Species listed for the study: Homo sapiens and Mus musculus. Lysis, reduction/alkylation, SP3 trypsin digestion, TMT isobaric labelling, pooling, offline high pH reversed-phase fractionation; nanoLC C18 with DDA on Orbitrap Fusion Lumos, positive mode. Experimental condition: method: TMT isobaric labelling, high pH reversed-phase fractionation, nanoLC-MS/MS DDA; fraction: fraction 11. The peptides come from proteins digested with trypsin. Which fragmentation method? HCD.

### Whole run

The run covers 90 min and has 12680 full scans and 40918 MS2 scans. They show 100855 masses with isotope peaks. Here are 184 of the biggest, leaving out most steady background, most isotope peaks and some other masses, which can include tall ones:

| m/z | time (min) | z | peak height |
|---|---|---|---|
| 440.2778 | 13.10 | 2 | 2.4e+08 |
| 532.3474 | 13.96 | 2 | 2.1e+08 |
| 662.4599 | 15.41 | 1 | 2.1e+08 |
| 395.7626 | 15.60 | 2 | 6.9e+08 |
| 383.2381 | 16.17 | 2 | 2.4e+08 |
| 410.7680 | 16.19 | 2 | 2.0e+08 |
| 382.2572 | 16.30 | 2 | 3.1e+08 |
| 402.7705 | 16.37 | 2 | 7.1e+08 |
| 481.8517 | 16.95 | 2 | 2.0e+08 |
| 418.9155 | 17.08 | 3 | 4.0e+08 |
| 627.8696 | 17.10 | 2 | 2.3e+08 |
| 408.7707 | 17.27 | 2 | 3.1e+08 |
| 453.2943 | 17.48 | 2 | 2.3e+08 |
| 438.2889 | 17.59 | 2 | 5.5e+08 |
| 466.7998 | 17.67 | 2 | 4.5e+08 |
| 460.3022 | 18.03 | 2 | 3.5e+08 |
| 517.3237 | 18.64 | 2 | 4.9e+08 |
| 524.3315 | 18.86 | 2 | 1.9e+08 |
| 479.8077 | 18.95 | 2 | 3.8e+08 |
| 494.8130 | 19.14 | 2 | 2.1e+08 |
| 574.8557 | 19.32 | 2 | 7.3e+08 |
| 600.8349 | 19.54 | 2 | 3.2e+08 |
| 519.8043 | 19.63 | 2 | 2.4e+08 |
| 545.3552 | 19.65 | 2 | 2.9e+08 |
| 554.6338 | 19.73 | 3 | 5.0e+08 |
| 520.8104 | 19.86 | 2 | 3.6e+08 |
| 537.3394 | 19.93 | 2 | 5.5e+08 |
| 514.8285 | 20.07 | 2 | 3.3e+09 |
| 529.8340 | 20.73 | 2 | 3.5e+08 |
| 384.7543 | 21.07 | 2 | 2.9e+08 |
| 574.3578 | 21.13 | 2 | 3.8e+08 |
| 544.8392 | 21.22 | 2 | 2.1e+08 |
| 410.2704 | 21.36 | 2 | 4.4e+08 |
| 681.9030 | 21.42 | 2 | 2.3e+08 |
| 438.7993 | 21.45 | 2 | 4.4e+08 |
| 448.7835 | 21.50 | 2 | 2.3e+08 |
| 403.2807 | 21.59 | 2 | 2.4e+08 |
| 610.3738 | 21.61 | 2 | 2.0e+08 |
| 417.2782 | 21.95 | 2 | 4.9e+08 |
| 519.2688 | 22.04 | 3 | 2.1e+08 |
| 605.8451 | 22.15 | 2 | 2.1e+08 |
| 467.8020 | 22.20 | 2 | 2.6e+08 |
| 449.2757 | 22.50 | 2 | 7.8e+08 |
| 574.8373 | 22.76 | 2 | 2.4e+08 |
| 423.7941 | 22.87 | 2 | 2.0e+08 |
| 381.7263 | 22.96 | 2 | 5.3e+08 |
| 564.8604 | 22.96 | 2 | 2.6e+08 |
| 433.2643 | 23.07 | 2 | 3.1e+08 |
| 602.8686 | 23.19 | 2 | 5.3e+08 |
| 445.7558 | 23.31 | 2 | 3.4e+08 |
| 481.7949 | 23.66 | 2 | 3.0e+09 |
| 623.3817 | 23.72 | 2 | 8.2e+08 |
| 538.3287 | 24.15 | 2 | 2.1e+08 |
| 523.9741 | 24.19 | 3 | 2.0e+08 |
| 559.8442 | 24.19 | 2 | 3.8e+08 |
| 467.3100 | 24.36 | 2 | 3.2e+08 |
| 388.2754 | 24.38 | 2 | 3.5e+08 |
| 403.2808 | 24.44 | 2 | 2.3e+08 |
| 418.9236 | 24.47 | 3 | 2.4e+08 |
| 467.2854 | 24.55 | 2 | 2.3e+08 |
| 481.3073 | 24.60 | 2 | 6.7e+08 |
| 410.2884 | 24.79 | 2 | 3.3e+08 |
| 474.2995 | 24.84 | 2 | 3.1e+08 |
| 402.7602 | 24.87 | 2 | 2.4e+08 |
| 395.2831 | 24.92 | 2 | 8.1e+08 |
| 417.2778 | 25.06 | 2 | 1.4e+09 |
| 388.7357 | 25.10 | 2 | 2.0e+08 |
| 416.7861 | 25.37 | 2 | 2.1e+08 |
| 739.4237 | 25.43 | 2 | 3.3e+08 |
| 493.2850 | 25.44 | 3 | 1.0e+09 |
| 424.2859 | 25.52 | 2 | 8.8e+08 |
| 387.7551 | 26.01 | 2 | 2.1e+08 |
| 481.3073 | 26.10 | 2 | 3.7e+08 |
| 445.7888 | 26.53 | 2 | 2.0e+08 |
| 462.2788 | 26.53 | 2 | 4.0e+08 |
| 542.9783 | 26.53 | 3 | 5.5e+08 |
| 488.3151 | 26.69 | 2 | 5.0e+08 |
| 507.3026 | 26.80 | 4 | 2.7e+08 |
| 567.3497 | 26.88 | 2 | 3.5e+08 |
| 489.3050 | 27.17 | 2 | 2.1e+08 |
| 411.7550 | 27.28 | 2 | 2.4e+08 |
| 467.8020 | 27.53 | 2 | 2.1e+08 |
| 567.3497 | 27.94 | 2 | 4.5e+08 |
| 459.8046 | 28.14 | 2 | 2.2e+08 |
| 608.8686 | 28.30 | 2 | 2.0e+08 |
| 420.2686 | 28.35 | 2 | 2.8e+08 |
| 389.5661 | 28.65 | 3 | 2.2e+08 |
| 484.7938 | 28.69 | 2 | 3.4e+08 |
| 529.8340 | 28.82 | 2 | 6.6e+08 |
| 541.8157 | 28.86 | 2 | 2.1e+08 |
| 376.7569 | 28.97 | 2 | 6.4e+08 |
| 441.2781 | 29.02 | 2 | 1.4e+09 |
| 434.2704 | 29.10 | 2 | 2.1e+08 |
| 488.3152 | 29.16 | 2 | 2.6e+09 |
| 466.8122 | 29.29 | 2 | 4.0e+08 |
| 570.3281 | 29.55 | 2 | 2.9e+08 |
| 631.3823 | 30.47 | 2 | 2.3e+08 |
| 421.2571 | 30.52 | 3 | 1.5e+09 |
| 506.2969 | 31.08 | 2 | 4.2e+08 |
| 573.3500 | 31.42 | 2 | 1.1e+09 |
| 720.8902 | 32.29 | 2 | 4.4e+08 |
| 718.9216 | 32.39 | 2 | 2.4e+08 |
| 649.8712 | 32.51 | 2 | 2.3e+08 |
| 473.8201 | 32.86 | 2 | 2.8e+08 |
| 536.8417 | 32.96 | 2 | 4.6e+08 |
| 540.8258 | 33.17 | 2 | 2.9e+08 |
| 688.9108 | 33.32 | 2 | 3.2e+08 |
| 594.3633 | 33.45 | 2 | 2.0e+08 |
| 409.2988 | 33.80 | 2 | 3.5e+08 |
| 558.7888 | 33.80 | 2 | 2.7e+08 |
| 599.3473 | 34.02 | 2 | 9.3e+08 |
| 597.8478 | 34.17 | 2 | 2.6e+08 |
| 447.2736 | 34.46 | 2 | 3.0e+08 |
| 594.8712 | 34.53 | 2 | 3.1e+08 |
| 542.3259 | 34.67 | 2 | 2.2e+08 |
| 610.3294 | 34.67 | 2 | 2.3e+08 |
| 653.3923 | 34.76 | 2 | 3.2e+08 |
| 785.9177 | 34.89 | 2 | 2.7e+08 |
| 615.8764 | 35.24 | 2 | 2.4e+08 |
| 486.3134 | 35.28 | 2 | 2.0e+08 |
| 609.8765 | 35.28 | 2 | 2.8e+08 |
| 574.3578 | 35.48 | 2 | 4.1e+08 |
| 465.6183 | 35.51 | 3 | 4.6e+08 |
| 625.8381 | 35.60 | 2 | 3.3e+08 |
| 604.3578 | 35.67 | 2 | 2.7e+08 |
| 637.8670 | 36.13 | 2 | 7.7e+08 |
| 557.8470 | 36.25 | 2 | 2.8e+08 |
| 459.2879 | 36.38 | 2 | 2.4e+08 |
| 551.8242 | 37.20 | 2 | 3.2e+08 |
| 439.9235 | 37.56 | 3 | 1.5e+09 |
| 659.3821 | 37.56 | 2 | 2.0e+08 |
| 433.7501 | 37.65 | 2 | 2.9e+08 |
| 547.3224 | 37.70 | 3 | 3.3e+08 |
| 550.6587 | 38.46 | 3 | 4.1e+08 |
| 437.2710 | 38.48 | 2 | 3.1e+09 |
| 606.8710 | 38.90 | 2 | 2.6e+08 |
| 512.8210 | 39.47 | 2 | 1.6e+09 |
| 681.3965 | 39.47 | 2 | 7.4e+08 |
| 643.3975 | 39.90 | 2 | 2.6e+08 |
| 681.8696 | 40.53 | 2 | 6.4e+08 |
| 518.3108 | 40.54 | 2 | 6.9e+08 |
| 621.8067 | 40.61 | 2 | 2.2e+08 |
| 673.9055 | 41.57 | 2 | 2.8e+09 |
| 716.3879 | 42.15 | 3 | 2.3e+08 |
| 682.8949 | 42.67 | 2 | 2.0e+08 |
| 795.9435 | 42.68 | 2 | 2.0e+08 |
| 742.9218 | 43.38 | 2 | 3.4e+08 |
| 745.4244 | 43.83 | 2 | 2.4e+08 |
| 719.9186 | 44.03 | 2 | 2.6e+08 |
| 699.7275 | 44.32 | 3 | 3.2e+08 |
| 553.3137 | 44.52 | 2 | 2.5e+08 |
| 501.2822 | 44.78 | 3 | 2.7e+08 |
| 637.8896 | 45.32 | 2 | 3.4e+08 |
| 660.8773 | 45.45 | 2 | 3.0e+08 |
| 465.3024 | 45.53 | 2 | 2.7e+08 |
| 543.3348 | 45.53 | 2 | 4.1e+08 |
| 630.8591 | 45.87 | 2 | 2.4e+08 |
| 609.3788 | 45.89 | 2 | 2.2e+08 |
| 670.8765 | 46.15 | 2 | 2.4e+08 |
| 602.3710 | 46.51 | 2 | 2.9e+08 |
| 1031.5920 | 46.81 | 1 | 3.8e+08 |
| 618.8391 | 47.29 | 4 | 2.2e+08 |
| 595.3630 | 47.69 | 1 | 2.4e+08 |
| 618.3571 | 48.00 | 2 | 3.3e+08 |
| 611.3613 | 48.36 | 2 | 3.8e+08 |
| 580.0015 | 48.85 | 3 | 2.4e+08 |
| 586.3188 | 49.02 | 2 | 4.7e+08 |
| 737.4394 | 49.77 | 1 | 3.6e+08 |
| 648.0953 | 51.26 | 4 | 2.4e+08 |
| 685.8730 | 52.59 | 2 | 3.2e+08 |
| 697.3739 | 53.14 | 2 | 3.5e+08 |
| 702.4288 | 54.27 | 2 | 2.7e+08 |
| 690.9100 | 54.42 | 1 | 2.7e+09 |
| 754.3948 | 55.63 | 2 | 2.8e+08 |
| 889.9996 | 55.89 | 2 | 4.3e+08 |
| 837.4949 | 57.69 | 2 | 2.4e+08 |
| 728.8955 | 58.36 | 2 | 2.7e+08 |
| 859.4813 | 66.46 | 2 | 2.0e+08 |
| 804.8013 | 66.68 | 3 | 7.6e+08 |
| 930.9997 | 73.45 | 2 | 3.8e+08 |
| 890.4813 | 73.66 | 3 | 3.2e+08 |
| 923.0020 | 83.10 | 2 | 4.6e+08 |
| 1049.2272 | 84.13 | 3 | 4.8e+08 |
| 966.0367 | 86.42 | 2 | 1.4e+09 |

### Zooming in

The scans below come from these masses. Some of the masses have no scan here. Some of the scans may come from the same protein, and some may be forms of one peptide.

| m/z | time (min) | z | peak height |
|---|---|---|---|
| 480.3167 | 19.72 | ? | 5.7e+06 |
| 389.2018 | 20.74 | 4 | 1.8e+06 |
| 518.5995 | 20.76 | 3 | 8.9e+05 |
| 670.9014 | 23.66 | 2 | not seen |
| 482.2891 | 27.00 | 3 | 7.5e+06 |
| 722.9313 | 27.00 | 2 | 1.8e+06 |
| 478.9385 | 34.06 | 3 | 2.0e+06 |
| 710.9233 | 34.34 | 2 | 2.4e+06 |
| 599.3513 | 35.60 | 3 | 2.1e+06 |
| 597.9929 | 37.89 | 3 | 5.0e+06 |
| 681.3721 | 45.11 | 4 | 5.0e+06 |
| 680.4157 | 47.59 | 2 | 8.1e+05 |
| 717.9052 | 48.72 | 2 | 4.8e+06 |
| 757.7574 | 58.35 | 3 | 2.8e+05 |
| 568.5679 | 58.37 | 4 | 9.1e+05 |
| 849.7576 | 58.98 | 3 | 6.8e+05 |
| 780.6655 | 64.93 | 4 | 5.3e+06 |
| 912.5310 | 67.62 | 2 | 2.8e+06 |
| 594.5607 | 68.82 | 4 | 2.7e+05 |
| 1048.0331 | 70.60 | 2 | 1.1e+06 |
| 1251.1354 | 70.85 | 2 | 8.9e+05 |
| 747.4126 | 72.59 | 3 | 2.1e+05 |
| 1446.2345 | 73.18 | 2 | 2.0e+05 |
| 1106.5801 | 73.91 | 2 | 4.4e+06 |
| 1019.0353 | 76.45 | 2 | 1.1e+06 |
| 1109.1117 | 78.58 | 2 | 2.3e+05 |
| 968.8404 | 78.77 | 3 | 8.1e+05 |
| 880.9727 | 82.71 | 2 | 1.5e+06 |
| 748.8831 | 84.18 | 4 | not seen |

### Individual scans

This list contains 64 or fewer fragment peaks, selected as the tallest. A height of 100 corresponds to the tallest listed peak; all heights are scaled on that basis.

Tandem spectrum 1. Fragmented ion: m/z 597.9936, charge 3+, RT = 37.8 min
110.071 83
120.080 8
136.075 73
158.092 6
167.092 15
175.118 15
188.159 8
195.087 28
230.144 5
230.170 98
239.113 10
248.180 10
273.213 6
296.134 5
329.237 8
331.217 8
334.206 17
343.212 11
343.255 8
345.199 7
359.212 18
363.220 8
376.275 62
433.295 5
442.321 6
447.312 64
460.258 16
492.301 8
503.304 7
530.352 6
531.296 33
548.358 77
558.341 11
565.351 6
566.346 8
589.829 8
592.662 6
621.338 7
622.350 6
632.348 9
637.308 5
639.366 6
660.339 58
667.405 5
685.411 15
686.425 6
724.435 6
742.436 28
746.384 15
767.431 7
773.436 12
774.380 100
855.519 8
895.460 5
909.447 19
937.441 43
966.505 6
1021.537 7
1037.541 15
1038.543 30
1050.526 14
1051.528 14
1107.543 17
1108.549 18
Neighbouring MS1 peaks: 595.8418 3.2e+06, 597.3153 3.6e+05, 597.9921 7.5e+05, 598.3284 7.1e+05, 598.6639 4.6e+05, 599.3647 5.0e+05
Annotation: Imm-H = 110.071 | Imm-Y = 136.075 | int. GH-CO = 167.092 | int. GH = 195.087 | cleaved tag = 230.170 | int. HT = 239.113 | int. GHT = 296.134 | a1 = 331.217 | y4-H2O++ = 334.206 | y4++ = 343.212 | b1 = 359.212 | y1 = 376.275 | y2 = 447.312 | b2 = 460.258 | a3 = 503.304 | y3-H2O = 530.352 | b3 = 531.296 | y3 = 548.358 | b4 = 660.339 | y4-H2O = 667.405 | y4 = 685.411 | y5-H2O = 724.435 | y5 = 742.436 | a5 = 746.384 | b5 = 774.380 | y6 = 855.519 | a6 = 909.447 | b6 = 937.441 | b7 = 1050.526 | b7 isotope = 1051.528 | b8 = 1107.543 | b8 isotope = 1108.549
Possible sequences:
  (+229.16)-ETAENYLGHTAK(+229.16), almost certain, 99%
From: Stress-70 protein, mitochondrial (Hspa9, P38647)

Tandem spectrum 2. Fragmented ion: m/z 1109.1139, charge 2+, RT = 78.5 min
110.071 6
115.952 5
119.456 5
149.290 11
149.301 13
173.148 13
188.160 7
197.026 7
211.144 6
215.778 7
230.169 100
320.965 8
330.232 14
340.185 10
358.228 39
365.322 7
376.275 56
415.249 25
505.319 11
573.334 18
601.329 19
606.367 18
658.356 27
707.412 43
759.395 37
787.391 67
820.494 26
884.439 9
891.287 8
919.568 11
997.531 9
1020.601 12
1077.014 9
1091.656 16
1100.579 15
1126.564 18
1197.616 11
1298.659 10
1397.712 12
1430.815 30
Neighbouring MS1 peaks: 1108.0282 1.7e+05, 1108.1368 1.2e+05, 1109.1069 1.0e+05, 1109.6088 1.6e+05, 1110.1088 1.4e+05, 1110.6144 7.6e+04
Annotation: int. PL = 211.144 | cleaved tag = 230.169 | a1 = 330.232 | int. EPL = 340.185 | b1 = 358.228 | y1 = 376.275 | b2 = 415.249 | y2 = 505.319 | a3 = 573.334 | b3 = 601.329 | y3 = 606.367 | b4 = 658.356 | y4 = 707.412 | a5 = 759.395 | b5 = 787.391 | y5 = 820.494 | b6 = 884.439 | y6 = 919.568 | b7 = 997.531 | y7 = 1020.601 | y8 = 1091.656 | parent-NH3++ = 1100.579 | b8 = 1126.564 | b9 = 1197.616 | b10 = 1298.659 | b11 = 1397.712 | y11 = 1430.815
Possible sequences:
  (+229.16)-QGWGEPLEATVITTEK(+229.16), almost certain, 99%
From: Protein sidekick-1 (Sdk1, Q3UH53)

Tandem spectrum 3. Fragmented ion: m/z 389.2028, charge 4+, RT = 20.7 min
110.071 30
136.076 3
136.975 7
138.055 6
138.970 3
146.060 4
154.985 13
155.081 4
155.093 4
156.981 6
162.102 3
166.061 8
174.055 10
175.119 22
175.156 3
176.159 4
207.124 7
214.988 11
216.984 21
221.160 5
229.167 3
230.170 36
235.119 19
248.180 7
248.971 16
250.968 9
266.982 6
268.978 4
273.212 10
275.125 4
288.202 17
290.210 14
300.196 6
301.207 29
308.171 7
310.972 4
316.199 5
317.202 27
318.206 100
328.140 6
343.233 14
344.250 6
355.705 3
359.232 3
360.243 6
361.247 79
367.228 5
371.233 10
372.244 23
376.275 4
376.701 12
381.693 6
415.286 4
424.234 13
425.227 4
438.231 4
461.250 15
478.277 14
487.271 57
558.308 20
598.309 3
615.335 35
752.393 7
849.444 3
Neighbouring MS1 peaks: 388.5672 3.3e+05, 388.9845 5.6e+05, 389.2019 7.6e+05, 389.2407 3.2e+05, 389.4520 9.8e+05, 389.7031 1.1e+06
Annotation: Imm-H = 110.071 | y1 = 175.119 | cleaved tag = 230.170 | a1 = 273.212 | y2 = 288.202 | b1 = 301.207 | y4++ = 308.171 | a2 = 344.250 | b2 = 372.244 | y5++ = 376.701 | y6++ = 425.227 | y3-NH3 = 461.250 | y3 = 478.277 | b3 = 487.271 | b4 = 558.308 | y4-NH3 = 598.309 | y4 = 615.335 | y5 = 752.393 | y6 = 849.444
Possible sequences:
  (+229.16)-AADAM(+15.99)PHHW(+3.99)IR, highly likely, 90%
From: Diacylglycerol kinase epsilon (Dgke, Q9R1C6)

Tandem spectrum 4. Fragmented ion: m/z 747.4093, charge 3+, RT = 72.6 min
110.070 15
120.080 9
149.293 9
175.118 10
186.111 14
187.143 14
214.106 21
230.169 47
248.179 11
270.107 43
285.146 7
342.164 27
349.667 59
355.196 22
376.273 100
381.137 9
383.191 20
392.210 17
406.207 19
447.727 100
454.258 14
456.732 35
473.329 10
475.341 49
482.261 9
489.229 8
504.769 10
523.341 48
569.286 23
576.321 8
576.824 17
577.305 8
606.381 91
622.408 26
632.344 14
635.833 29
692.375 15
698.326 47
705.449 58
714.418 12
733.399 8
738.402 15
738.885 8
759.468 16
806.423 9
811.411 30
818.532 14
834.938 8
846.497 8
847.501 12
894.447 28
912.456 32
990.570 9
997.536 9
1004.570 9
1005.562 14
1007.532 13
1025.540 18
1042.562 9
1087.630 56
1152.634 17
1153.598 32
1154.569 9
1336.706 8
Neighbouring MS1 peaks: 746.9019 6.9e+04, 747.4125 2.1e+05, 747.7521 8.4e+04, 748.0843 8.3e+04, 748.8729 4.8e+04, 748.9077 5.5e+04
Annotation: Imm-H = 110.070 | cleaved tag = 230.169 | int. PGD = 270.107 | b3++ = 285.146 | b4++ = 349.667 | y1 = 376.273 | int. PGDI = 383.191 | b5++ = 406.207 | b6-H2O++ = 447.727 | b2 = 454.258 | b6++ = 456.732 | y2 = 475.341 | int. PGDIV = 482.261 | b3 = 569.286 | b8++ = 577.305 | y3 = 606.381 | b4 = 698.326 | y4 = 705.449 | b5 = 811.411 | y5 = 818.532 | b6-H2O = 894.447 | b6 = 912.456 | y7 = 990.570 | b7-H2O = 1007.532 | b7 = 1025.540 | y8 = 1087.630 | b8 = 1153.598
Possible sequences:
  (+229.16)-SHDEITIQPGDIVMVK(+229.16), highly likely, 90%
From: a variant or close relative of Intersectin-1 (Itsn1, Q9Z0R4)

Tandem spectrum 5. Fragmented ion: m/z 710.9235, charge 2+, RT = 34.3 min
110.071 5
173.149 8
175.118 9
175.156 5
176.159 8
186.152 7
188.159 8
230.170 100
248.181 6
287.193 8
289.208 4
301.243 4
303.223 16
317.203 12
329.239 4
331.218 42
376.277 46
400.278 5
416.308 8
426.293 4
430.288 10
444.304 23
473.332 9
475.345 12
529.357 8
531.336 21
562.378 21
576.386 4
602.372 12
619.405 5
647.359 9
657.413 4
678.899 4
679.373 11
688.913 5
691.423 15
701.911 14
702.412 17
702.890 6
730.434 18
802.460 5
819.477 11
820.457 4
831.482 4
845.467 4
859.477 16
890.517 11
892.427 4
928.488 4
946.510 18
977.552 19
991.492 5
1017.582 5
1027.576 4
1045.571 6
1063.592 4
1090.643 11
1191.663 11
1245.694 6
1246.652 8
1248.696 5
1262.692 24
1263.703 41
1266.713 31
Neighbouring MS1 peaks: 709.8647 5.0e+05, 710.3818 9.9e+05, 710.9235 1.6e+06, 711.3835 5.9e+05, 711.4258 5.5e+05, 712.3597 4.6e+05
Annotation: cleaved tag = 230.170 | a1 = 303.223 | b1 = 331.218 | y1 = 376.277 | a2 = 416.308 | b2-H2O = 426.293 | b2 = 444.304 | y2 = 475.345 | b3 = 531.336 | y3 = 562.378 | b4 = 602.372 | y4 = 691.423 | parent-NH3++ = 702.412 | b5 = 730.434 | y5-NH3 = 802.460 | y5 = 819.477 | a6 = 831.482 | b6 = 859.477 | y6 = 890.517 | b7-H2O = 928.488 | b7 = 946.510 | y7 = 977.552 | a8 = 1017.582 | b8-H2O = 1027.576 | b8 = 1045.571 | y8 = 1090.643
Possible sequences:
  (+229.16)-TISAQESVK(+229.16), almost certain, 99%
From: Intersectin-1 (Itsn1, Q9Z0R4)

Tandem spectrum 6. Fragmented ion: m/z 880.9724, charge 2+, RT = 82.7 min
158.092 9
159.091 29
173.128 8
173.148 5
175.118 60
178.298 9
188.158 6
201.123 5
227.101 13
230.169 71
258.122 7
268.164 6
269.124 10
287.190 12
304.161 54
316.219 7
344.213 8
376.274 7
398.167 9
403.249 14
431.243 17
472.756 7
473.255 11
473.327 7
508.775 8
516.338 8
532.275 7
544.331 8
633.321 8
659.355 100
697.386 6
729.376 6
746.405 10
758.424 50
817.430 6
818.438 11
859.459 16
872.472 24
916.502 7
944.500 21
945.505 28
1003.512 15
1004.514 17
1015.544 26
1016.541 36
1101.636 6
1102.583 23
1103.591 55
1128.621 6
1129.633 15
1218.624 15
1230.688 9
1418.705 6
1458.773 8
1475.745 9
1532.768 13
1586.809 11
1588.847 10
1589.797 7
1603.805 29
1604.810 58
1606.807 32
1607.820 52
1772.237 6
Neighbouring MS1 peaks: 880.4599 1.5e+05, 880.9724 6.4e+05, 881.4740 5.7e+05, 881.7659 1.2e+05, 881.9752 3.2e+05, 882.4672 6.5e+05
Annotation: y1-NH3 = 158.092 | Imm-W = 159.091 | int. SL-CO = 173.128 | y1 = 175.118 | int. SL = 201.123 | cleaved tag = 230.169 | int. WA = 258.122 | b1 = 287.190 | y2 = 304.161 | a2 = 316.219 | b2 = 344.213 | a3 = 403.249 | b3 = 431.243 | y4 = 532.275 | b4 = 544.331 | y5 = 633.321 | b5 = 659.355 | y6-NH3 = 729.376 | y6 = 746.405 | b6 = 758.424 | y7 = 817.430 | parent-NH3++ = 872.472 | a7 = 916.502 | b7 = 944.500 | y8 = 1003.512 | y8 isotope = 1004.514 | b8 = 1015.544 | y9 = 1102.583 | b9 = 1128.621 | b13 = 1586.809
Possible sequences:
  (+229.16)-GGSLDVWAITVEER, almost certain, 99%
From: Intersectin-1 (Itsn1, Q9Z0R4)

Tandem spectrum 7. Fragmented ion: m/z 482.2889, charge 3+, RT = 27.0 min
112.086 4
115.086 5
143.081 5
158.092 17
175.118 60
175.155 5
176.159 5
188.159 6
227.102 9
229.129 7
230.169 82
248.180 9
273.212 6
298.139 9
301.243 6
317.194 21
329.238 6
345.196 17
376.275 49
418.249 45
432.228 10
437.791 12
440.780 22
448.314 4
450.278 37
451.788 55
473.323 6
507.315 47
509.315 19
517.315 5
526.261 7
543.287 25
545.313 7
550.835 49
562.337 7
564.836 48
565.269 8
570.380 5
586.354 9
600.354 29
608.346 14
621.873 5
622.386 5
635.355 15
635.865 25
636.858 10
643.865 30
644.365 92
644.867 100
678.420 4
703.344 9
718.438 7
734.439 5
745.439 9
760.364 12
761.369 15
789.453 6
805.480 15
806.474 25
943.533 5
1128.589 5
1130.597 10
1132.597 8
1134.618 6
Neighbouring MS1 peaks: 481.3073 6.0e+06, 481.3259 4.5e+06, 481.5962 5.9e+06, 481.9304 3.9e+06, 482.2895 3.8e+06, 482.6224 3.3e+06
Annotation: Imm-R-NH3 = 112.086 | y1-NH3 = 158.092 | y1 = 175.118 | y2-NH3 = 229.129 | cleaved tag = 230.169 | int. PEA = 298.139 | y3 = 317.194 | b1 = 345.196 | b2 = 432.228 | b4++ = 451.788 | y7++ = 507.315 | a3 = 517.315 | y5-NH3 = 526.261 | y5 = 543.287 | b3 = 545.313 | y8++ = 550.835 | b6++ = 564.836 | b7++ = 600.354
Possible sequences:
  (+229.16)-N(+0.98)SLK(+229.16)PEAAR, almost certain, 99%
From: Thimet oligopeptidase (Thop1, Q8C1A5)

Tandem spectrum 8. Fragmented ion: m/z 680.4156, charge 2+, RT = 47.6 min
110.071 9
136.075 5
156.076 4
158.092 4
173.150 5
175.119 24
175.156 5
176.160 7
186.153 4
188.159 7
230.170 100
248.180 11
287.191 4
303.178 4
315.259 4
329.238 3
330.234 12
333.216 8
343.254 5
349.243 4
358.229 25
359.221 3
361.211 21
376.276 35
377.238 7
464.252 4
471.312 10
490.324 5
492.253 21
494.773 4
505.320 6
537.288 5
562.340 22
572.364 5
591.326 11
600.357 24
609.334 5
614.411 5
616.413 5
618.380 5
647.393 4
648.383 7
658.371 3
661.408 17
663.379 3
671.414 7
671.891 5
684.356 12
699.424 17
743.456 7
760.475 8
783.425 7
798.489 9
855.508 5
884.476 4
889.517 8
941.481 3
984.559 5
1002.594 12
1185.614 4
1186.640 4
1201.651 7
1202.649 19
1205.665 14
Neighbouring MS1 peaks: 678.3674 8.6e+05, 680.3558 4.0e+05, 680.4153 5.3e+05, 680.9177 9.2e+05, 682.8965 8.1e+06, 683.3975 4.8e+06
Annotation: cleaved tag = 230.170 | a1 = 330.234 | b1 = 358.229 | y1 = 376.276 | b2 = 471.312 | y2 = 505.320 | y3 = 562.340 | a3 = 572.364 | b3 = 600.357 | y4 = 661.408 | parent-H2O++ = 671.414 | b4 = 699.424 | y5-NH3 = 743.456 | y5 = 760.475 | b5 = 798.489 | b6 = 855.508 | y6 = 889.517 | b7 = 984.559 | y7 = 1002.594
Possible sequences:
  (+229.16)-QLEVVGEK(+229.16), almost certain, 99%
From: Protein O-mannosyl-transferase 1 (Pomt1, Q8R2R1)

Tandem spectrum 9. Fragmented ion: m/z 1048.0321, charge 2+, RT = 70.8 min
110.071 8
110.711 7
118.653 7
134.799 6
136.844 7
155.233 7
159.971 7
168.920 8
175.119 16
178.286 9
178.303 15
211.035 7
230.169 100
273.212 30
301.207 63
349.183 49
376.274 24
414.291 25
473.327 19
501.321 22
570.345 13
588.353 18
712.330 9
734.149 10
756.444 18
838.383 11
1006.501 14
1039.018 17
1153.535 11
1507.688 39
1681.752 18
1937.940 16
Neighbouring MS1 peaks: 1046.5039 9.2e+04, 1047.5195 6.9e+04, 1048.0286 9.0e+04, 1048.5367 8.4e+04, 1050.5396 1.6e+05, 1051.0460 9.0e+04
Annotation: y1 = 175.119 | cleaved tag = 230.169 | a1 = 273.212 | b1 = 301.207 | y3 = 349.183 | b2 = 414.291 | a3 = 473.327 | b3 = 501.321 | b4-H2O = 570.345 | b4 = 588.353 | b6 = 756.444 | y8 = 838.383 | parent-H2O++ = 1039.018 | y11 = 1153.535 | y14 = 1507.688 | y16 = 1681.752
Possible sequences:
  (+229.16)-AISSPAWSEVSSLSDSSR, almost certain, 99%
From: Ankyrin repeat domain-containing protein 11 (Ankrd11, E9Q4F7)

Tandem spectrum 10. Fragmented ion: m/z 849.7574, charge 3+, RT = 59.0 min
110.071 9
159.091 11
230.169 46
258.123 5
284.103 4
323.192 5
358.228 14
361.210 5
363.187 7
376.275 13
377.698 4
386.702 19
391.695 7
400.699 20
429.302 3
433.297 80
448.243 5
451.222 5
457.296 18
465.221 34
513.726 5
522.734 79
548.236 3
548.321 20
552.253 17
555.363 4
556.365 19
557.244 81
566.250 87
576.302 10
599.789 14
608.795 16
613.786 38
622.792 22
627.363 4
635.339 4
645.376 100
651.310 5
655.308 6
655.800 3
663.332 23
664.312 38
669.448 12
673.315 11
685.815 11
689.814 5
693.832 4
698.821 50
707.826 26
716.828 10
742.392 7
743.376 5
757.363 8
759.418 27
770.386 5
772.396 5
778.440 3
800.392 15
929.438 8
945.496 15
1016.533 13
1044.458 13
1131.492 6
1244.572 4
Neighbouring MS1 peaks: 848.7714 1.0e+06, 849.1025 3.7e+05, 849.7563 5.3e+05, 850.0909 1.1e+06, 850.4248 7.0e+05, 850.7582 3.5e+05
Annotation: Imm-H = 110.071 | Imm-W = 159.091 | cleaved tag = 230.169 | int. AW = 258.123 | y4++ = 323.192 | b1 = 361.210 | y1 = 376.275 | b5-H2O++ = 391.695 | b5++ = 400.699 | y2 = 433.297 | b2 = 448.243 | b6++ = 465.221 | b7-H2O++ = 513.726 | b7++ = 522.734 | y3 = 548.321 | b8-H2O++ = 557.244 | b8++ = 566.250 | b3 = 576.302 | b9-H2O++ = 613.786 | b9++ = 622.792 | y4-H2O = 627.363 | a4 = 635.339 | y4 = 645.376 | b4 = 663.332 | b10-H2O++ = 664.312 | b10++ = 673.315 | b11-H2O++ = 707.826 | b11++ = 716.828 | y5-NH3 = 742.392 | b12-H2O++ = 757.363 | y5 = 759.418 | a5 = 772.396 | b5 = 800.392 | b6 = 929.438 | y6 = 945.496 | y7 = 1016.533 | b7 = 1044.458 | b8 = 1131.492 | b9 = 1244.572
Possible sequences:
  (+229.16)-MSQSHEDSLTSVAWNPDGK(+229.16), almost certain, 99%
From: WD repeat-containing protein 26 (Wdr26, Q8C6G8)

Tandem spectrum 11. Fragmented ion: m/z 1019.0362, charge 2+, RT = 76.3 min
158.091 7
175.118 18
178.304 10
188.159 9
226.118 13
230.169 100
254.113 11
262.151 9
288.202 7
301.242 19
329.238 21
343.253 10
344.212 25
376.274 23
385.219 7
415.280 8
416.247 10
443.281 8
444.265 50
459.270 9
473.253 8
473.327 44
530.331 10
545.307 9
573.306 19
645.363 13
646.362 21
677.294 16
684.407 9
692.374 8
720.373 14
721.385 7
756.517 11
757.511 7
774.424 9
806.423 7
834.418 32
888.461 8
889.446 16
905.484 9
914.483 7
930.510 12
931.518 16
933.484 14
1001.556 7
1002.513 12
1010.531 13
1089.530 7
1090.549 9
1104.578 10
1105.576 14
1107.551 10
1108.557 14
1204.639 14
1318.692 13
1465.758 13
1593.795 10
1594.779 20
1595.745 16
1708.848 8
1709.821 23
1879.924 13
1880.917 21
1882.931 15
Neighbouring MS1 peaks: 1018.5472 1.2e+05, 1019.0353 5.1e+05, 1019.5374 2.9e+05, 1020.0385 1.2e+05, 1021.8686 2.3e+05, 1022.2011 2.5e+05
Annotation: y1-NH3 = 158.091 | y1 = 175.118 | cleaved tag = 230.169 | y2 = 288.202 | a1 = 301.242 | b1 = 329.238 | y3-NH3 = 385.219 | b2 = 444.265 | y4 = 459.270 | a3 = 545.307 | b3 = 573.306 | b4 = 720.373 | a5 = 806.423 | b5 = 834.418 | y8 = 930.510 | b6 = 933.484 | b7-H2O = 1002.513 | parent-NH3++ = 1010.531 | b8-H2O = 1089.530 | y10 = 1104.578 | b8 = 1107.551 | y14 = 1593.795
Possible sequences:
  (+229.16)-VDEFNVSSPQFVGNLR, almost certain, 99%
From: Cyclin-H (Ccnh, Q61458)

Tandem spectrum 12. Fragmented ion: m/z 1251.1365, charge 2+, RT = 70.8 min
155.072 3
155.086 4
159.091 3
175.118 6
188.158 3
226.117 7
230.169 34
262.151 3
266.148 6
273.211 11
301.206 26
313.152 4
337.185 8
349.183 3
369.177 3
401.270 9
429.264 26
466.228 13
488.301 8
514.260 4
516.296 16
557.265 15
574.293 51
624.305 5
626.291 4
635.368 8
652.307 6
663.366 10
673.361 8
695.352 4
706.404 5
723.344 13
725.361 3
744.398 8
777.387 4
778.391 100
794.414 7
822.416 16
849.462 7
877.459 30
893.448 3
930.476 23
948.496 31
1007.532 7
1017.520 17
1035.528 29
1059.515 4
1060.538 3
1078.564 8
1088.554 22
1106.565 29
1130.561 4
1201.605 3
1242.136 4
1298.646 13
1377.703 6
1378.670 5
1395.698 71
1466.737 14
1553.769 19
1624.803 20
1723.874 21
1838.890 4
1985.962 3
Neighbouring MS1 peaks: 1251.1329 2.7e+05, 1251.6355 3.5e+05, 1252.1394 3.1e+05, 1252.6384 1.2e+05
Annotation: Imm-W = 159.091 | y1 = 175.118 | int. PQ = 226.117 | cleaved tag = 230.169 | y2 = 262.151 | int. APP = 266.148 | a1 = 273.211 | b1 = 301.206 | int. PQS = 313.152 | int. APPA = 337.185 | y3 = 349.183 | int. PAAE = 369.177 | a2 = 401.270 | b2 = 429.264 | int. PPAAE = 466.228 | a3 = 488.301 | b3 = 516.296 | y5-NH3 = 557.265 | y5 = 574.293 | int. PAAEWA = 626.291 | a4 = 635.368 | int. PPAAEW = 652.307 | b4 = 663.366 | y6 = 673.361 | y14-NH3++ = 725.361 | y7 = 744.398 | y15++ = 777.387 | b5 = 778.391 | a6 = 849.462 | b6 = 877.459 | y8 = 930.476 | b7 = 948.496 | a8 = 1007.532 | b8-H2O = 1017.520 | b8 = 1035.528 | y9 = 1059.515 | a9 = 1078.564 | b9-H2O = 1088.554 | b9 = 1106.565 | y10 = 1130.561 | parent-H2O++ = 1242.136 | y12 = 1298.646 | y13-NH3 = 1378.670 | y13 = 1395.698 | y14 = 1466.737 | y15 = 1553.769 | y16 = 1624.803 | y17 = 1723.874 | y18 = 1838.890 | y19 = 1985.962
Possible sequences:
  (+229.16)-AQSFDVASAPPAAEWAVPQSSR, almost certain, 99%
From: Intersectin-1 (Itsn1, Q9Z0R4)

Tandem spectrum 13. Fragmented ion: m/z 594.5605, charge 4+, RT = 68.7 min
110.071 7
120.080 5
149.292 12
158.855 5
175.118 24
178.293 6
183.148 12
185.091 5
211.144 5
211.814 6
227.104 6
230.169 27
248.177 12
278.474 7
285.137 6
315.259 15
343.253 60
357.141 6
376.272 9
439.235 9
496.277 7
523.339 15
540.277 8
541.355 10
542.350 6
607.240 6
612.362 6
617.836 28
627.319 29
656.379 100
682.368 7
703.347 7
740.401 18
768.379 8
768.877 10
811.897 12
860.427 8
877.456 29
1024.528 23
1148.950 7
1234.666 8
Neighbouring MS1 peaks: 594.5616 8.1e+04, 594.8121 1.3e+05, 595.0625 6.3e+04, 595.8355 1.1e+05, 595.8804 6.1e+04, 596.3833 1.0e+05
Annotation: Imm-H = 110.071 | Imm-F = 120.080 | y1 = 175.118 | int. PI-CO = 183.148 | int. PS = 185.091 | int. PI = 211.144 | int. EP = 227.104 | cleaved tag = 230.169 | a1 = 315.259 | b1 = 343.253 | int. DPSG = 357.141 | y7++ = 439.235 | b3-H2O = 523.339 | b3 = 541.355 | y10++ = 617.836 | y5 = 627.319 | b4 = 656.379 | y11++ = 682.368 | y6 = 740.401 | y13++ = 768.379 | y13++ isotope = 768.877 | y14++ = 811.897 | y15++ = 860.427 | y7 = 877.456 | y8 = 1024.528 | y10 = 1234.666
Possible sequences:
  (+229.16)-LPTDPSGDEPIFHISHIDR, almost certain, 99%
From: Intersectin-1 (Itsn1, Q9Z0R4)

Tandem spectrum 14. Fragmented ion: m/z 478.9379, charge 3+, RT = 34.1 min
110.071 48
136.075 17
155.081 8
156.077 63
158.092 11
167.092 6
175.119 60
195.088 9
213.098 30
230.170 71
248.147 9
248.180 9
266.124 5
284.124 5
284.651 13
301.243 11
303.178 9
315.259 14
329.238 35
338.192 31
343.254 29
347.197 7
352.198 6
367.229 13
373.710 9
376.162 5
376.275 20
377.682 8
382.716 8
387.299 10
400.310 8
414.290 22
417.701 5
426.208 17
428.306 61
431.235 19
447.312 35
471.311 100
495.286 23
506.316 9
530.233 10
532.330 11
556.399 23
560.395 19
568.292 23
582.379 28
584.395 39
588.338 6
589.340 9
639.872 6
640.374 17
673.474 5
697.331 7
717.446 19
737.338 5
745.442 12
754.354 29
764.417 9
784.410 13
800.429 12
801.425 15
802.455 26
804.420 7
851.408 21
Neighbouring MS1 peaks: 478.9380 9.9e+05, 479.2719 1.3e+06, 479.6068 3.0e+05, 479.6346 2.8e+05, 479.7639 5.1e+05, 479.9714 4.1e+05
Annotation: Imm-H = 110.071 | y1-NH3 = 158.092 | y1 = 175.119 | cleaved tag = 230.170 | int. PGE = 284.124 | y4++ = 284.651 | y2 = 303.178 | a1 = 315.259 | b1 = 343.254 | y6++ = 377.682 | b2 = 414.290 | y7++ = 426.208 | y3 = 431.235 | b3 = 471.311 | a4 = 556.399 | y4 = 568.292 | b4 = 584.395 | y5 = 697.331 | y6 = 754.354 | y7 = 851.408
Possible sequences:
  (+229.16)-LAGLPGEHQQR, almost certain, 99%
From: Protein sidekick-1 (Sdk1, Q3UH53)

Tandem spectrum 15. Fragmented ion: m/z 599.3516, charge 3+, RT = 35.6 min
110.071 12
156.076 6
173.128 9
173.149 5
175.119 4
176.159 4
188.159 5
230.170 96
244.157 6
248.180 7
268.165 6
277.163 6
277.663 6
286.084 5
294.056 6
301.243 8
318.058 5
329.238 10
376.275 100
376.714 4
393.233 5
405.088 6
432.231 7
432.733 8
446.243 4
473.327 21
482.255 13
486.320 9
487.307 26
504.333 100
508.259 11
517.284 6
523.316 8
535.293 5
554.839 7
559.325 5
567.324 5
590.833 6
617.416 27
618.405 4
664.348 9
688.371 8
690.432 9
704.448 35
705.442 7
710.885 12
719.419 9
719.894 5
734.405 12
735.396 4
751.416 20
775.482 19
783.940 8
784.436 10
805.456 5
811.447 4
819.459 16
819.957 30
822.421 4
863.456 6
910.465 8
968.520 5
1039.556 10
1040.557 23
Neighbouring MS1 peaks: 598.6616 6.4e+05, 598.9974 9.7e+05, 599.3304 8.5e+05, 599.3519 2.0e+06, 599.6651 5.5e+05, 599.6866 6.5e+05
Annotation: cleaved tag = 230.170 | a1 = 301.243 | b1 = 329.238 | y1 = 376.275 | b5++ = 523.316 | y5++ = 554.839 | b3 = 559.325 | b4 = 688.371 | b8++ = 710.885 | y8++ = 734.405 | y4 = 751.416
Possible sequences:
  (+229.16)-VTEEK(+229.16)PYDK(+229.16), almost certain, 98%
From: Pseudouridylate synthase TRUB1 (Trub1, Q8C0D0)

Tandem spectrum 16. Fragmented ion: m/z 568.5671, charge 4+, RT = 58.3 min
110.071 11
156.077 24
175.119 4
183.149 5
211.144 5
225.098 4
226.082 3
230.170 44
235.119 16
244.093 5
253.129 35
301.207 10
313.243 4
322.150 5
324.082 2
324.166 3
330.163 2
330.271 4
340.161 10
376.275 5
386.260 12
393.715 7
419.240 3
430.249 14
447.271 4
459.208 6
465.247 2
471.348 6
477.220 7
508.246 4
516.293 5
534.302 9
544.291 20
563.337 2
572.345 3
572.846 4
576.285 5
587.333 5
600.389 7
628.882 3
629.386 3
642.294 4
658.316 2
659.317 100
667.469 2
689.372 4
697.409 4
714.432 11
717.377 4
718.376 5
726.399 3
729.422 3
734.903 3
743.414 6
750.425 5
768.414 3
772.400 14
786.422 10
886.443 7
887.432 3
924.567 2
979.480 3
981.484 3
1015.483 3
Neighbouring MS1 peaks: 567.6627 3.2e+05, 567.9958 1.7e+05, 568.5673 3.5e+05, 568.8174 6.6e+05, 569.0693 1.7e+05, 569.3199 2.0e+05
Annotation: Imm-H = 110.071 | y1 = 156.077 | int. PL-CO = 183.149 | int. PL = 211.144 | int. HS = 225.098 | int. EN-H2O = 226.082 | cleaved tag = 230.170 | y2-H2O = 235.119 | int. EN = 244.093 | y2 = 253.129 | b1 = 301.207 | y3-H2O = 322.150 | int. VHS = 324.166 | y3 = 340.161 | y7++ = 393.715 | b2 = 430.249 | int. PLVH = 447.271 | y4-H2O = 459.208 | int. LK(+229.16) = 471.348 | y4 = 477.220 | a3 = 516.293 | int. PLVHS = 534.302 | b3 = 544.291 | y8-H2O++ = 563.337 | y8++ = 572.345 | y8++ isotope = 572.846 | y5 = 576.285 | int. ELK(+229.16) = 600.389 | y9++ = 628.882 | y9++ isotope = 629.386 | b4-NH3 = 642.294 | b4 = 659.317 | int. K(+229.16)PLV = 667.469 | y6 = 689.372 | int. NELK(+229.16) = 714.432 | b9-NH3++ = 734.903 | b9++ = 743.414 | y11++ = 750.425 | y7-H2O = 768.414 | b5 = 772.400 | y7 = 786.422 | b6 = 886.443 | b7 = 1015.483
Possible sequences:
  (+229.16)-AENDLNELK(+229.16)PLVHSPH, almost certain, 99%
From: WD repeat-containing protein 26 (Wdr26, Q8C6G8)

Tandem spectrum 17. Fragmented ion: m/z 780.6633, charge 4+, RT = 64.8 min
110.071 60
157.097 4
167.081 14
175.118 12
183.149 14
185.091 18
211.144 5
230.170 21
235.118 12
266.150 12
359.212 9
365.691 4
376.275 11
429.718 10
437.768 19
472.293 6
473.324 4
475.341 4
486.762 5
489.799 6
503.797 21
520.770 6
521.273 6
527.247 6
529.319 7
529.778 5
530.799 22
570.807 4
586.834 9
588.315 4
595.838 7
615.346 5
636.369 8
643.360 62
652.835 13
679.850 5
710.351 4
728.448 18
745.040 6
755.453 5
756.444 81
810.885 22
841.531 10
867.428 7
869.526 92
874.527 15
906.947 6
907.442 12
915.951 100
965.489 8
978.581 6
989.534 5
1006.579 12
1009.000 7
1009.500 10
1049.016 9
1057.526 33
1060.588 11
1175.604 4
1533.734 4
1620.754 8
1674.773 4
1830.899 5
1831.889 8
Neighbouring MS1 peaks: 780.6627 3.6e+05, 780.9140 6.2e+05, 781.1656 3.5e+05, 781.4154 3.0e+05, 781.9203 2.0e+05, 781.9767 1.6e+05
Annotation: Imm-H = 110.071 | int. PS-CO = 157.097 | int. PS-H2O = 167.081 | y1 = 175.118 | int. PI-CO = 183.149 | int. PS = 185.091 | int. PI = 211.144 | cleaved tag = 230.170 | int. HP = 235.118 | b1 = 359.212 | y5++ = 437.768 | b2 = 472.293 | y6-NH3++ = 486.762 | b7++ = 503.797 | int. PISND = 527.247 | b3 = 529.319 | y7++ = 530.799 | b9-H2O++ = 586.834 | y8++ = 588.315 | b9++ = 595.838 | b10-H2O++ = 636.369 | b4 = 643.360 | y9++ = 652.835 | y10++ = 710.351 | a5 = 728.448 | b5 = 756.444 | y12++ = 810.885 | a6 = 841.531 | y13++ = 867.428 | b6 = 869.526 | y5 = 874.527 | y14-H2O++ = 906.947 | y14-NH3++ = 907.442 | y14++ = 915.951 | y15++ = 965.489 | b7 = 1006.579 | y16++ = 1009.000 | y16++ isotope = 1009.500 | y17-NH3++ = 1049.016 | y17++ = 1057.526 | y7 = 1060.588 | y11 = 1533.734 | y12 = 1620.754 | y14 = 1830.899 | y14 isotope = 1831.889
Possible sequences:
  (+229.16)-EIGNLLHPSVPISNDEDADNK(+229.16)VER, almost certain, 99%
From: Serine--tRNA ligase, cytoplasmic (Sars1, P26638)

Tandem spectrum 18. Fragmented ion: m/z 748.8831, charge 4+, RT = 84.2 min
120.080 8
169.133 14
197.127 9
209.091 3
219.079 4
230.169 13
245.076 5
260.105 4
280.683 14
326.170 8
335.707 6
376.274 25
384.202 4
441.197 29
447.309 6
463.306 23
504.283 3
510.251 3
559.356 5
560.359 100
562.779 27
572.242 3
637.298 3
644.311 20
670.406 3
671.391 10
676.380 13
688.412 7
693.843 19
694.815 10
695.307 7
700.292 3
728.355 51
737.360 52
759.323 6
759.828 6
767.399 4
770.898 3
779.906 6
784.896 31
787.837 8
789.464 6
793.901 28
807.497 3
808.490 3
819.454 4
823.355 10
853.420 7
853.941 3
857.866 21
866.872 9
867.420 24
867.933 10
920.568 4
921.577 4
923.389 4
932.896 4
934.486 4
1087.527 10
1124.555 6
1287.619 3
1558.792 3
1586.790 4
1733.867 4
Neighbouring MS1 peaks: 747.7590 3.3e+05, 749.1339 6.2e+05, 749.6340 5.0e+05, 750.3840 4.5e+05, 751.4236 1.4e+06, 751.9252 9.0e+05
Annotation: Imm-F = 120.080 | int. PV-CO = 169.133 | int. PV = 197.127 | cleaved tag = 230.169 | int. ED = 245.076 | int. MQ = 260.105 | y3++ = 280.683 | int. PVE = 326.170 | y4-H2O++ = 335.707 | y1 = 376.274 | b4++ = 384.202 | int. PVED = 441.197 | y2 = 463.306 | y3 = 560.359 | b7++ = 562.779 | b8++ = 644.311 | y4-H2O = 670.406 | y4-NH3 = 671.391 | y4 = 688.412 | b9++ = 693.843 | int. PVEDMQ = 700.292 | b10-H2O++ = 728.355 | b10++ = 737.360 | b4 = 767.399 | b11-H2O++ = 784.896 | b11++ = 793.901 | y5 = 819.454 | y6 = 934.486 | b16++ = 1087.527 | b7 = 1124.555 | b8 = 1287.619 | a11 = 1558.792 | b11 = 1586.790 | b12 = 1733.867
Possible sequences:
  (+229.16)-HREDIEDYVSLFPVEDMQPSK(+229.16), almost certain, 99%
From: Mediator of RNA polymerase II transcription subunit 24 (Med24, Q99K74)

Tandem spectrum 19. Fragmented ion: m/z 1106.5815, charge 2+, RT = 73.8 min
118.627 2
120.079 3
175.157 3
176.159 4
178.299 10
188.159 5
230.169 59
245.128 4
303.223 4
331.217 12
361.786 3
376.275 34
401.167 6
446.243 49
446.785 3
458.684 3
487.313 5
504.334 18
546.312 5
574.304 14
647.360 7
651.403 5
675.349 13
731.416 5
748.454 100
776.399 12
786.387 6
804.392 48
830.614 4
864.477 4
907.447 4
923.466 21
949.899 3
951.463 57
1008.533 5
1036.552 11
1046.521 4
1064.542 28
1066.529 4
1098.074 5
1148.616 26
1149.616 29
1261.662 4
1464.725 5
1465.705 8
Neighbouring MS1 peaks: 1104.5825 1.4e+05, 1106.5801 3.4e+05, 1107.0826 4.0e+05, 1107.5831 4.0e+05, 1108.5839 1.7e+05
Annotation: Imm-F = 120.079 | cleaved tag = 230.169 | int. PF = 245.128 | a1 = 303.223 | b1 = 331.217 | y1 = 376.275 | int. PSTD = 401.167 | b2 = 446.243 | y2-NH3 = 487.313 | y2 = 504.334 | a3 = 546.312 | b3 = 574.304 | a4 = 647.360 | y3 = 651.403 | b4 = 675.349 | y4 = 748.454 | a5 = 776.399 | b5-H2O = 786.387 | b5 = 804.392 | a6 = 923.466 | b6 = 951.463 | a7 = 1036.552 | b7-H2O = 1046.521 | b7 = 1064.542 | parent-NH3++ = 1098.074 | y8 = 1148.616 | y8 isotope = 1149.616
Possible sequences:
  (+229.16)-TDQTEFIPSTDPFQK(+229.16), almost certain, 99%
From: Coiled-coil domain-containing protein 134 (Ccdc134, Q8C7V8)

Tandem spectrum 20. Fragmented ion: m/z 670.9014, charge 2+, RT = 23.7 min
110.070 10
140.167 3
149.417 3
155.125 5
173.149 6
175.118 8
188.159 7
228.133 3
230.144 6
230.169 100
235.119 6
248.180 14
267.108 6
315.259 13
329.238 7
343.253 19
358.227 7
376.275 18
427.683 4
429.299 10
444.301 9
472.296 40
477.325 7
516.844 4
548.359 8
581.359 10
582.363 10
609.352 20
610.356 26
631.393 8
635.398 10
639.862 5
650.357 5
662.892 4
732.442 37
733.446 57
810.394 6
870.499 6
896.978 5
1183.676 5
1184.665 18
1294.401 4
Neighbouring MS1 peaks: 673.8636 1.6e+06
Annotation: Imm-H = 110.070 | cleaved tag = 230.169 | a1 = 315.259 | b1 = 343.253 | y1 = 376.275 | a2 = 444.301 | b2 = 472.296 | y2 = 477.325 | y3 = 548.359 | a3 = 581.359 | b3 = 609.352 | y4 = 635.398 | y5 = 732.442
Possible sequences:
  (+229.16)-LEHPSATK(+229.16), almost certain, 99%
From: WD repeat-containing protein 26 (Wdr26, Q8C6G8)

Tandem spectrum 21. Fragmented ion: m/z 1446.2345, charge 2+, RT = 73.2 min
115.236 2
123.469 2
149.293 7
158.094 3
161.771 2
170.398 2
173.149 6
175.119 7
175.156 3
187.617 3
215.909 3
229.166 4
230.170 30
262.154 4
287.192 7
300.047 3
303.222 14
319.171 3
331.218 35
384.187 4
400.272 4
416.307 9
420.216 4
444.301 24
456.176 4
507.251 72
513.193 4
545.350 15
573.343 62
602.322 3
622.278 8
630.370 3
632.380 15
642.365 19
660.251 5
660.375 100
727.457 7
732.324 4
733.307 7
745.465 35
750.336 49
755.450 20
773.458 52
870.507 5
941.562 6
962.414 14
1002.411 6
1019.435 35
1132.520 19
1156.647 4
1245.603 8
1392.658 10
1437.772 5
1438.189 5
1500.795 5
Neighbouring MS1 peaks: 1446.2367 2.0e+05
Annotation: y1-NH3 = 158.094 | y1 = 175.119 | cleaved tag = 230.170 | y2 = 262.154 | a1 = 303.222 | y3 = 319.171 | b1 = 331.218 | int. PATN = 384.187 | a2 = 416.307 | y4 = 420.216 | b2 = 444.301 | y5 = 507.251 | a3 = 545.350 | b3 = 573.343 | y6 = 622.278 | a4 = 632.380 | b4-H2O = 642.365 | b4 = 660.375 | y7-H2O = 732.324 | y7-NH3 = 733.307 | a5 = 745.465 | y7 = 750.336 | b5-H2O = 755.450 | b5 = 773.458 | b6 = 870.507 | y9 = 962.414 | y10-NH3 = 1002.411 | y10 = 1019.435 | y11 = 1132.520 | b9 = 1156.647 | y12 = 1245.603
Possible sequences:
  (+229.16)-TLESLPATNSQQFILGPDQDSTGSR, almost certain, 99%
From: Protein SLC31A2 (Slc31a2, Q9CPU9)

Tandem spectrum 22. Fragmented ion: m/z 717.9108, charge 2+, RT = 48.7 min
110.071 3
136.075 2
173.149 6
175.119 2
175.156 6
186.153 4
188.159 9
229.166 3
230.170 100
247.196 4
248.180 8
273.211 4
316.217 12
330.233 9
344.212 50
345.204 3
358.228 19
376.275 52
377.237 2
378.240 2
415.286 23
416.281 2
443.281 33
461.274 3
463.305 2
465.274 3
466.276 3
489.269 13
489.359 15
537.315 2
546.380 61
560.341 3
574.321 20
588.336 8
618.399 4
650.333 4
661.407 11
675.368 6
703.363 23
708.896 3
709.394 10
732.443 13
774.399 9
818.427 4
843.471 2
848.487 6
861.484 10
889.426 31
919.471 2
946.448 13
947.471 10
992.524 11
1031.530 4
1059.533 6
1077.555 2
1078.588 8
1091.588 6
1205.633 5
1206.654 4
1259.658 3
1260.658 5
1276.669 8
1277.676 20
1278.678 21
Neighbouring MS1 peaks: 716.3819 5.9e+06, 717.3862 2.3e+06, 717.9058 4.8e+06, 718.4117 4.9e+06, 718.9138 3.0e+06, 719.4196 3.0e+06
Annotation: cleaved tag = 230.170 | a1 = 316.217 | b1 = 344.212 | y1 = 376.275 | a2 = 415.286 | b2 = 443.281 | y2 = 489.359 | y3 = 546.380 | b3 = 574.321 | y4 = 661.407 | a4 = 675.368 | b4 = 703.363 | parent-H2O++ = 708.896 | parent-NH3++ = 709.394 | y5 = 732.443 | b5 = 774.399 | y6-H2O = 843.471 | y6 = 861.484 | b6 = 889.426 | b7 = 946.448 | y7 = 992.524 | a8 = 1031.530 | b8 = 1059.533 | y8 = 1091.588
Possible sequences:
  (+229.16)-NVMEADGIK(+229.16), highly likely, 90%
From: Diacylglycerol kinase epsilon (Dgke, Q9R1C6)

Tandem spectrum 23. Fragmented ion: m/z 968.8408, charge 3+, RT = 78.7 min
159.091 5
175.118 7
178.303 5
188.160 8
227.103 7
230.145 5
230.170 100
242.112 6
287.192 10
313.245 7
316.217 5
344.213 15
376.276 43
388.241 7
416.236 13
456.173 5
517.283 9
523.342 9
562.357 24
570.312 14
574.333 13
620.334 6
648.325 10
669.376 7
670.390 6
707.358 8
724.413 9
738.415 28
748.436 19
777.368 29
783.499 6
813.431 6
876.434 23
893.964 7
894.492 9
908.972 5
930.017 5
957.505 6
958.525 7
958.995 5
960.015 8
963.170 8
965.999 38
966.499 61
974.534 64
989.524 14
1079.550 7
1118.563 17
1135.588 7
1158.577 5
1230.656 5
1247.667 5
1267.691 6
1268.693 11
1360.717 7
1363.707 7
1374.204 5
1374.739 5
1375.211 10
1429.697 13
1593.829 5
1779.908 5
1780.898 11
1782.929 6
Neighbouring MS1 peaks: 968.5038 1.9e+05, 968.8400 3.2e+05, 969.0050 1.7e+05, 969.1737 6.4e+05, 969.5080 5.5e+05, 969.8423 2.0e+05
Annotation: Imm-W = 159.091 | int. PE = 227.103 | cleaved tag = 230.170 | b1 = 287.192 | y1 = 376.276 | a2 = 388.241 | b2 = 416.236 | int. PEND = 456.173 | b3 = 517.283 | y2 = 562.357 | b4 = 648.325 | b9++ = 738.415 | y3 = 748.436 | b5 = 777.368 | b6 = 876.434 | y5-NH3 = 957.505 | parent-NH3+++ = 963.170 | b13++ = 965.999 | b13++ isotope = 966.499 | y5 = 974.534 | b7 = 989.524 | b8 = 1118.563 | y9 = 1429.697
Possible sequences:
  (+229.16)-GETMEVIEK(+229.16)PENDPEWWK(+229.16), almost certain, 99%
From: Cytoplasmic protein NCK2 (Nck2, O55033)

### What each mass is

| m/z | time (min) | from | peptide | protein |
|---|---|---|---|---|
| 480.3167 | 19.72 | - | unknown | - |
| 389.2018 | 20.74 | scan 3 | (+229.16)-AADAM(+15.99)PHHW(+3.99)IR | Dgke |
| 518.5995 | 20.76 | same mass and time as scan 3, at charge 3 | (+229.16)-AADAM(+15.99)PHHW(+3.99)IR | Dgke |
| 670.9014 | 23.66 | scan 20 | (+229.16)-LEHPSATK(+229.16) | Wdr26 |
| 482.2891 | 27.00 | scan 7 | (+229.16)-N(+0.98)SLK(+229.16)PEAAR | Thop1 |
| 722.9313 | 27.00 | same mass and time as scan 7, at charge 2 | (+229.16)-N(+0.98)SLK(+229.16)PEAAR | Thop1 |
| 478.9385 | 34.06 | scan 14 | (+229.16)-LAGLPGEHQQR | Sdk1 |
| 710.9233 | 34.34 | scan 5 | (+229.16)-TISAQESVK(+229.16) | Itsn1 |
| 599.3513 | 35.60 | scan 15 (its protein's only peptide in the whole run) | (+229.16)-VTEEK(+229.16)PYDK(+229.16) | Trub1 (rests on one peptide) |
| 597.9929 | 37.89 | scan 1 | (+229.16)-ETAENYLGHTAK(+229.16) | Hspa9 |
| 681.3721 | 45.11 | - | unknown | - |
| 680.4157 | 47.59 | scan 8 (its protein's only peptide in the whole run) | (+229.16)-QLEVVGEK(+229.16) | Pomt1 (rests on one peptide) |
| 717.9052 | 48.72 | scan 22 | (+229.16)-NVMEADGIK(+229.16) | Dgke |
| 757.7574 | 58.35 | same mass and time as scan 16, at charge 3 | (+229.16)-AENDLNELK(+229.16)PLVHSPH | Wdr26 |
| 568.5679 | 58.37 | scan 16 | (+229.16)-AENDLNELK(+229.16)PLVHSPH | Wdr26 |
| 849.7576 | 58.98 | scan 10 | (+229.16)-MSQSHEDSLTSVAWNPDGK(+229.16) | Wdr26 |
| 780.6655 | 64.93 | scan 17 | (+229.16)-EIGNLLHPSVPISNDEDADNK(+229.16)VER | Sars1 |
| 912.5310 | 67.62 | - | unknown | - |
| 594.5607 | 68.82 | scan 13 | (+229.16)-LPTDPSGDEPIFHISHIDR | Itsn1 |
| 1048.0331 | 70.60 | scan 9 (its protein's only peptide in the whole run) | (+229.16)-AISSPAWSEVSSLSDSSR | Ankrd11 (rests on one peptide) |
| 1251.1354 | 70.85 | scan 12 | (+229.16)-AQSFDVASAPPAAEWAVPQSSR | Itsn1 |
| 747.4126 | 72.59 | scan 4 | (+229.16)-SHDEITIQPGDIVMVK(+229.16) | a variant or close relative of Itsn1 |
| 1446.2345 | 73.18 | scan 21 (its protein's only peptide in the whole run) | (+229.16)-TLESLPATNSQQFILGPDQDSTGSR | Slc31a2 (rests on one peptide) |
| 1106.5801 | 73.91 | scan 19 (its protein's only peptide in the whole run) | (+229.16)-TDQTEFIPSTDPFQK(+229.16) | Ccdc134 (rests on one peptide) |
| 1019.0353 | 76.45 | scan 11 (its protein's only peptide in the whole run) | (+229.16)-VDEFNVSSPQFVGNLR | Ccnh (rests on one peptide) |
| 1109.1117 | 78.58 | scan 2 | (+229.16)-QGWGEPLEATVITTEK(+229.16) | Sdk1 |
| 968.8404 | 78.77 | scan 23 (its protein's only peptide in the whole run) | (+229.16)-GETMEVIEK(+229.16)PENDPEWWK(+229.16) | Nck2 (rests on one peptide) |
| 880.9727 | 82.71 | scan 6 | (+229.16)-GGSLDVWAITVEER | Itsn1 |
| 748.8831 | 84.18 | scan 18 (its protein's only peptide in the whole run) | (+229.16)-HREDIEDYVSLFPVEDMQPSK(+229.16) | Med24 (rests on one peptide) |

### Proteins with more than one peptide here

- Scans 2 and 14: 2 peptides of Protein sidekick-1 (Sdk1, Q3UH53). These scans cover residues 792-802 and 1440-1455 of its 2193 residues.
- Scans 3 and 22: 2 peptides of Diacylglycerol kinase epsilon (Dgke, Q9R1C6). These scans cover residues 116-126 and 335-343 of its 564 residues.
- Scans 4, 5, 6, 12 and 13: 5 peptides of Intersectin-1 (Itsn1, Q9Z0R4) or of its close relatives.
- Scans 10, 16 and 20: 3 peptides of WD repeat-containing protein 26 (Wdr26, Q8C6G8). These scans cover residues 135-142, 155-170 and 421-439 of its 641 residues.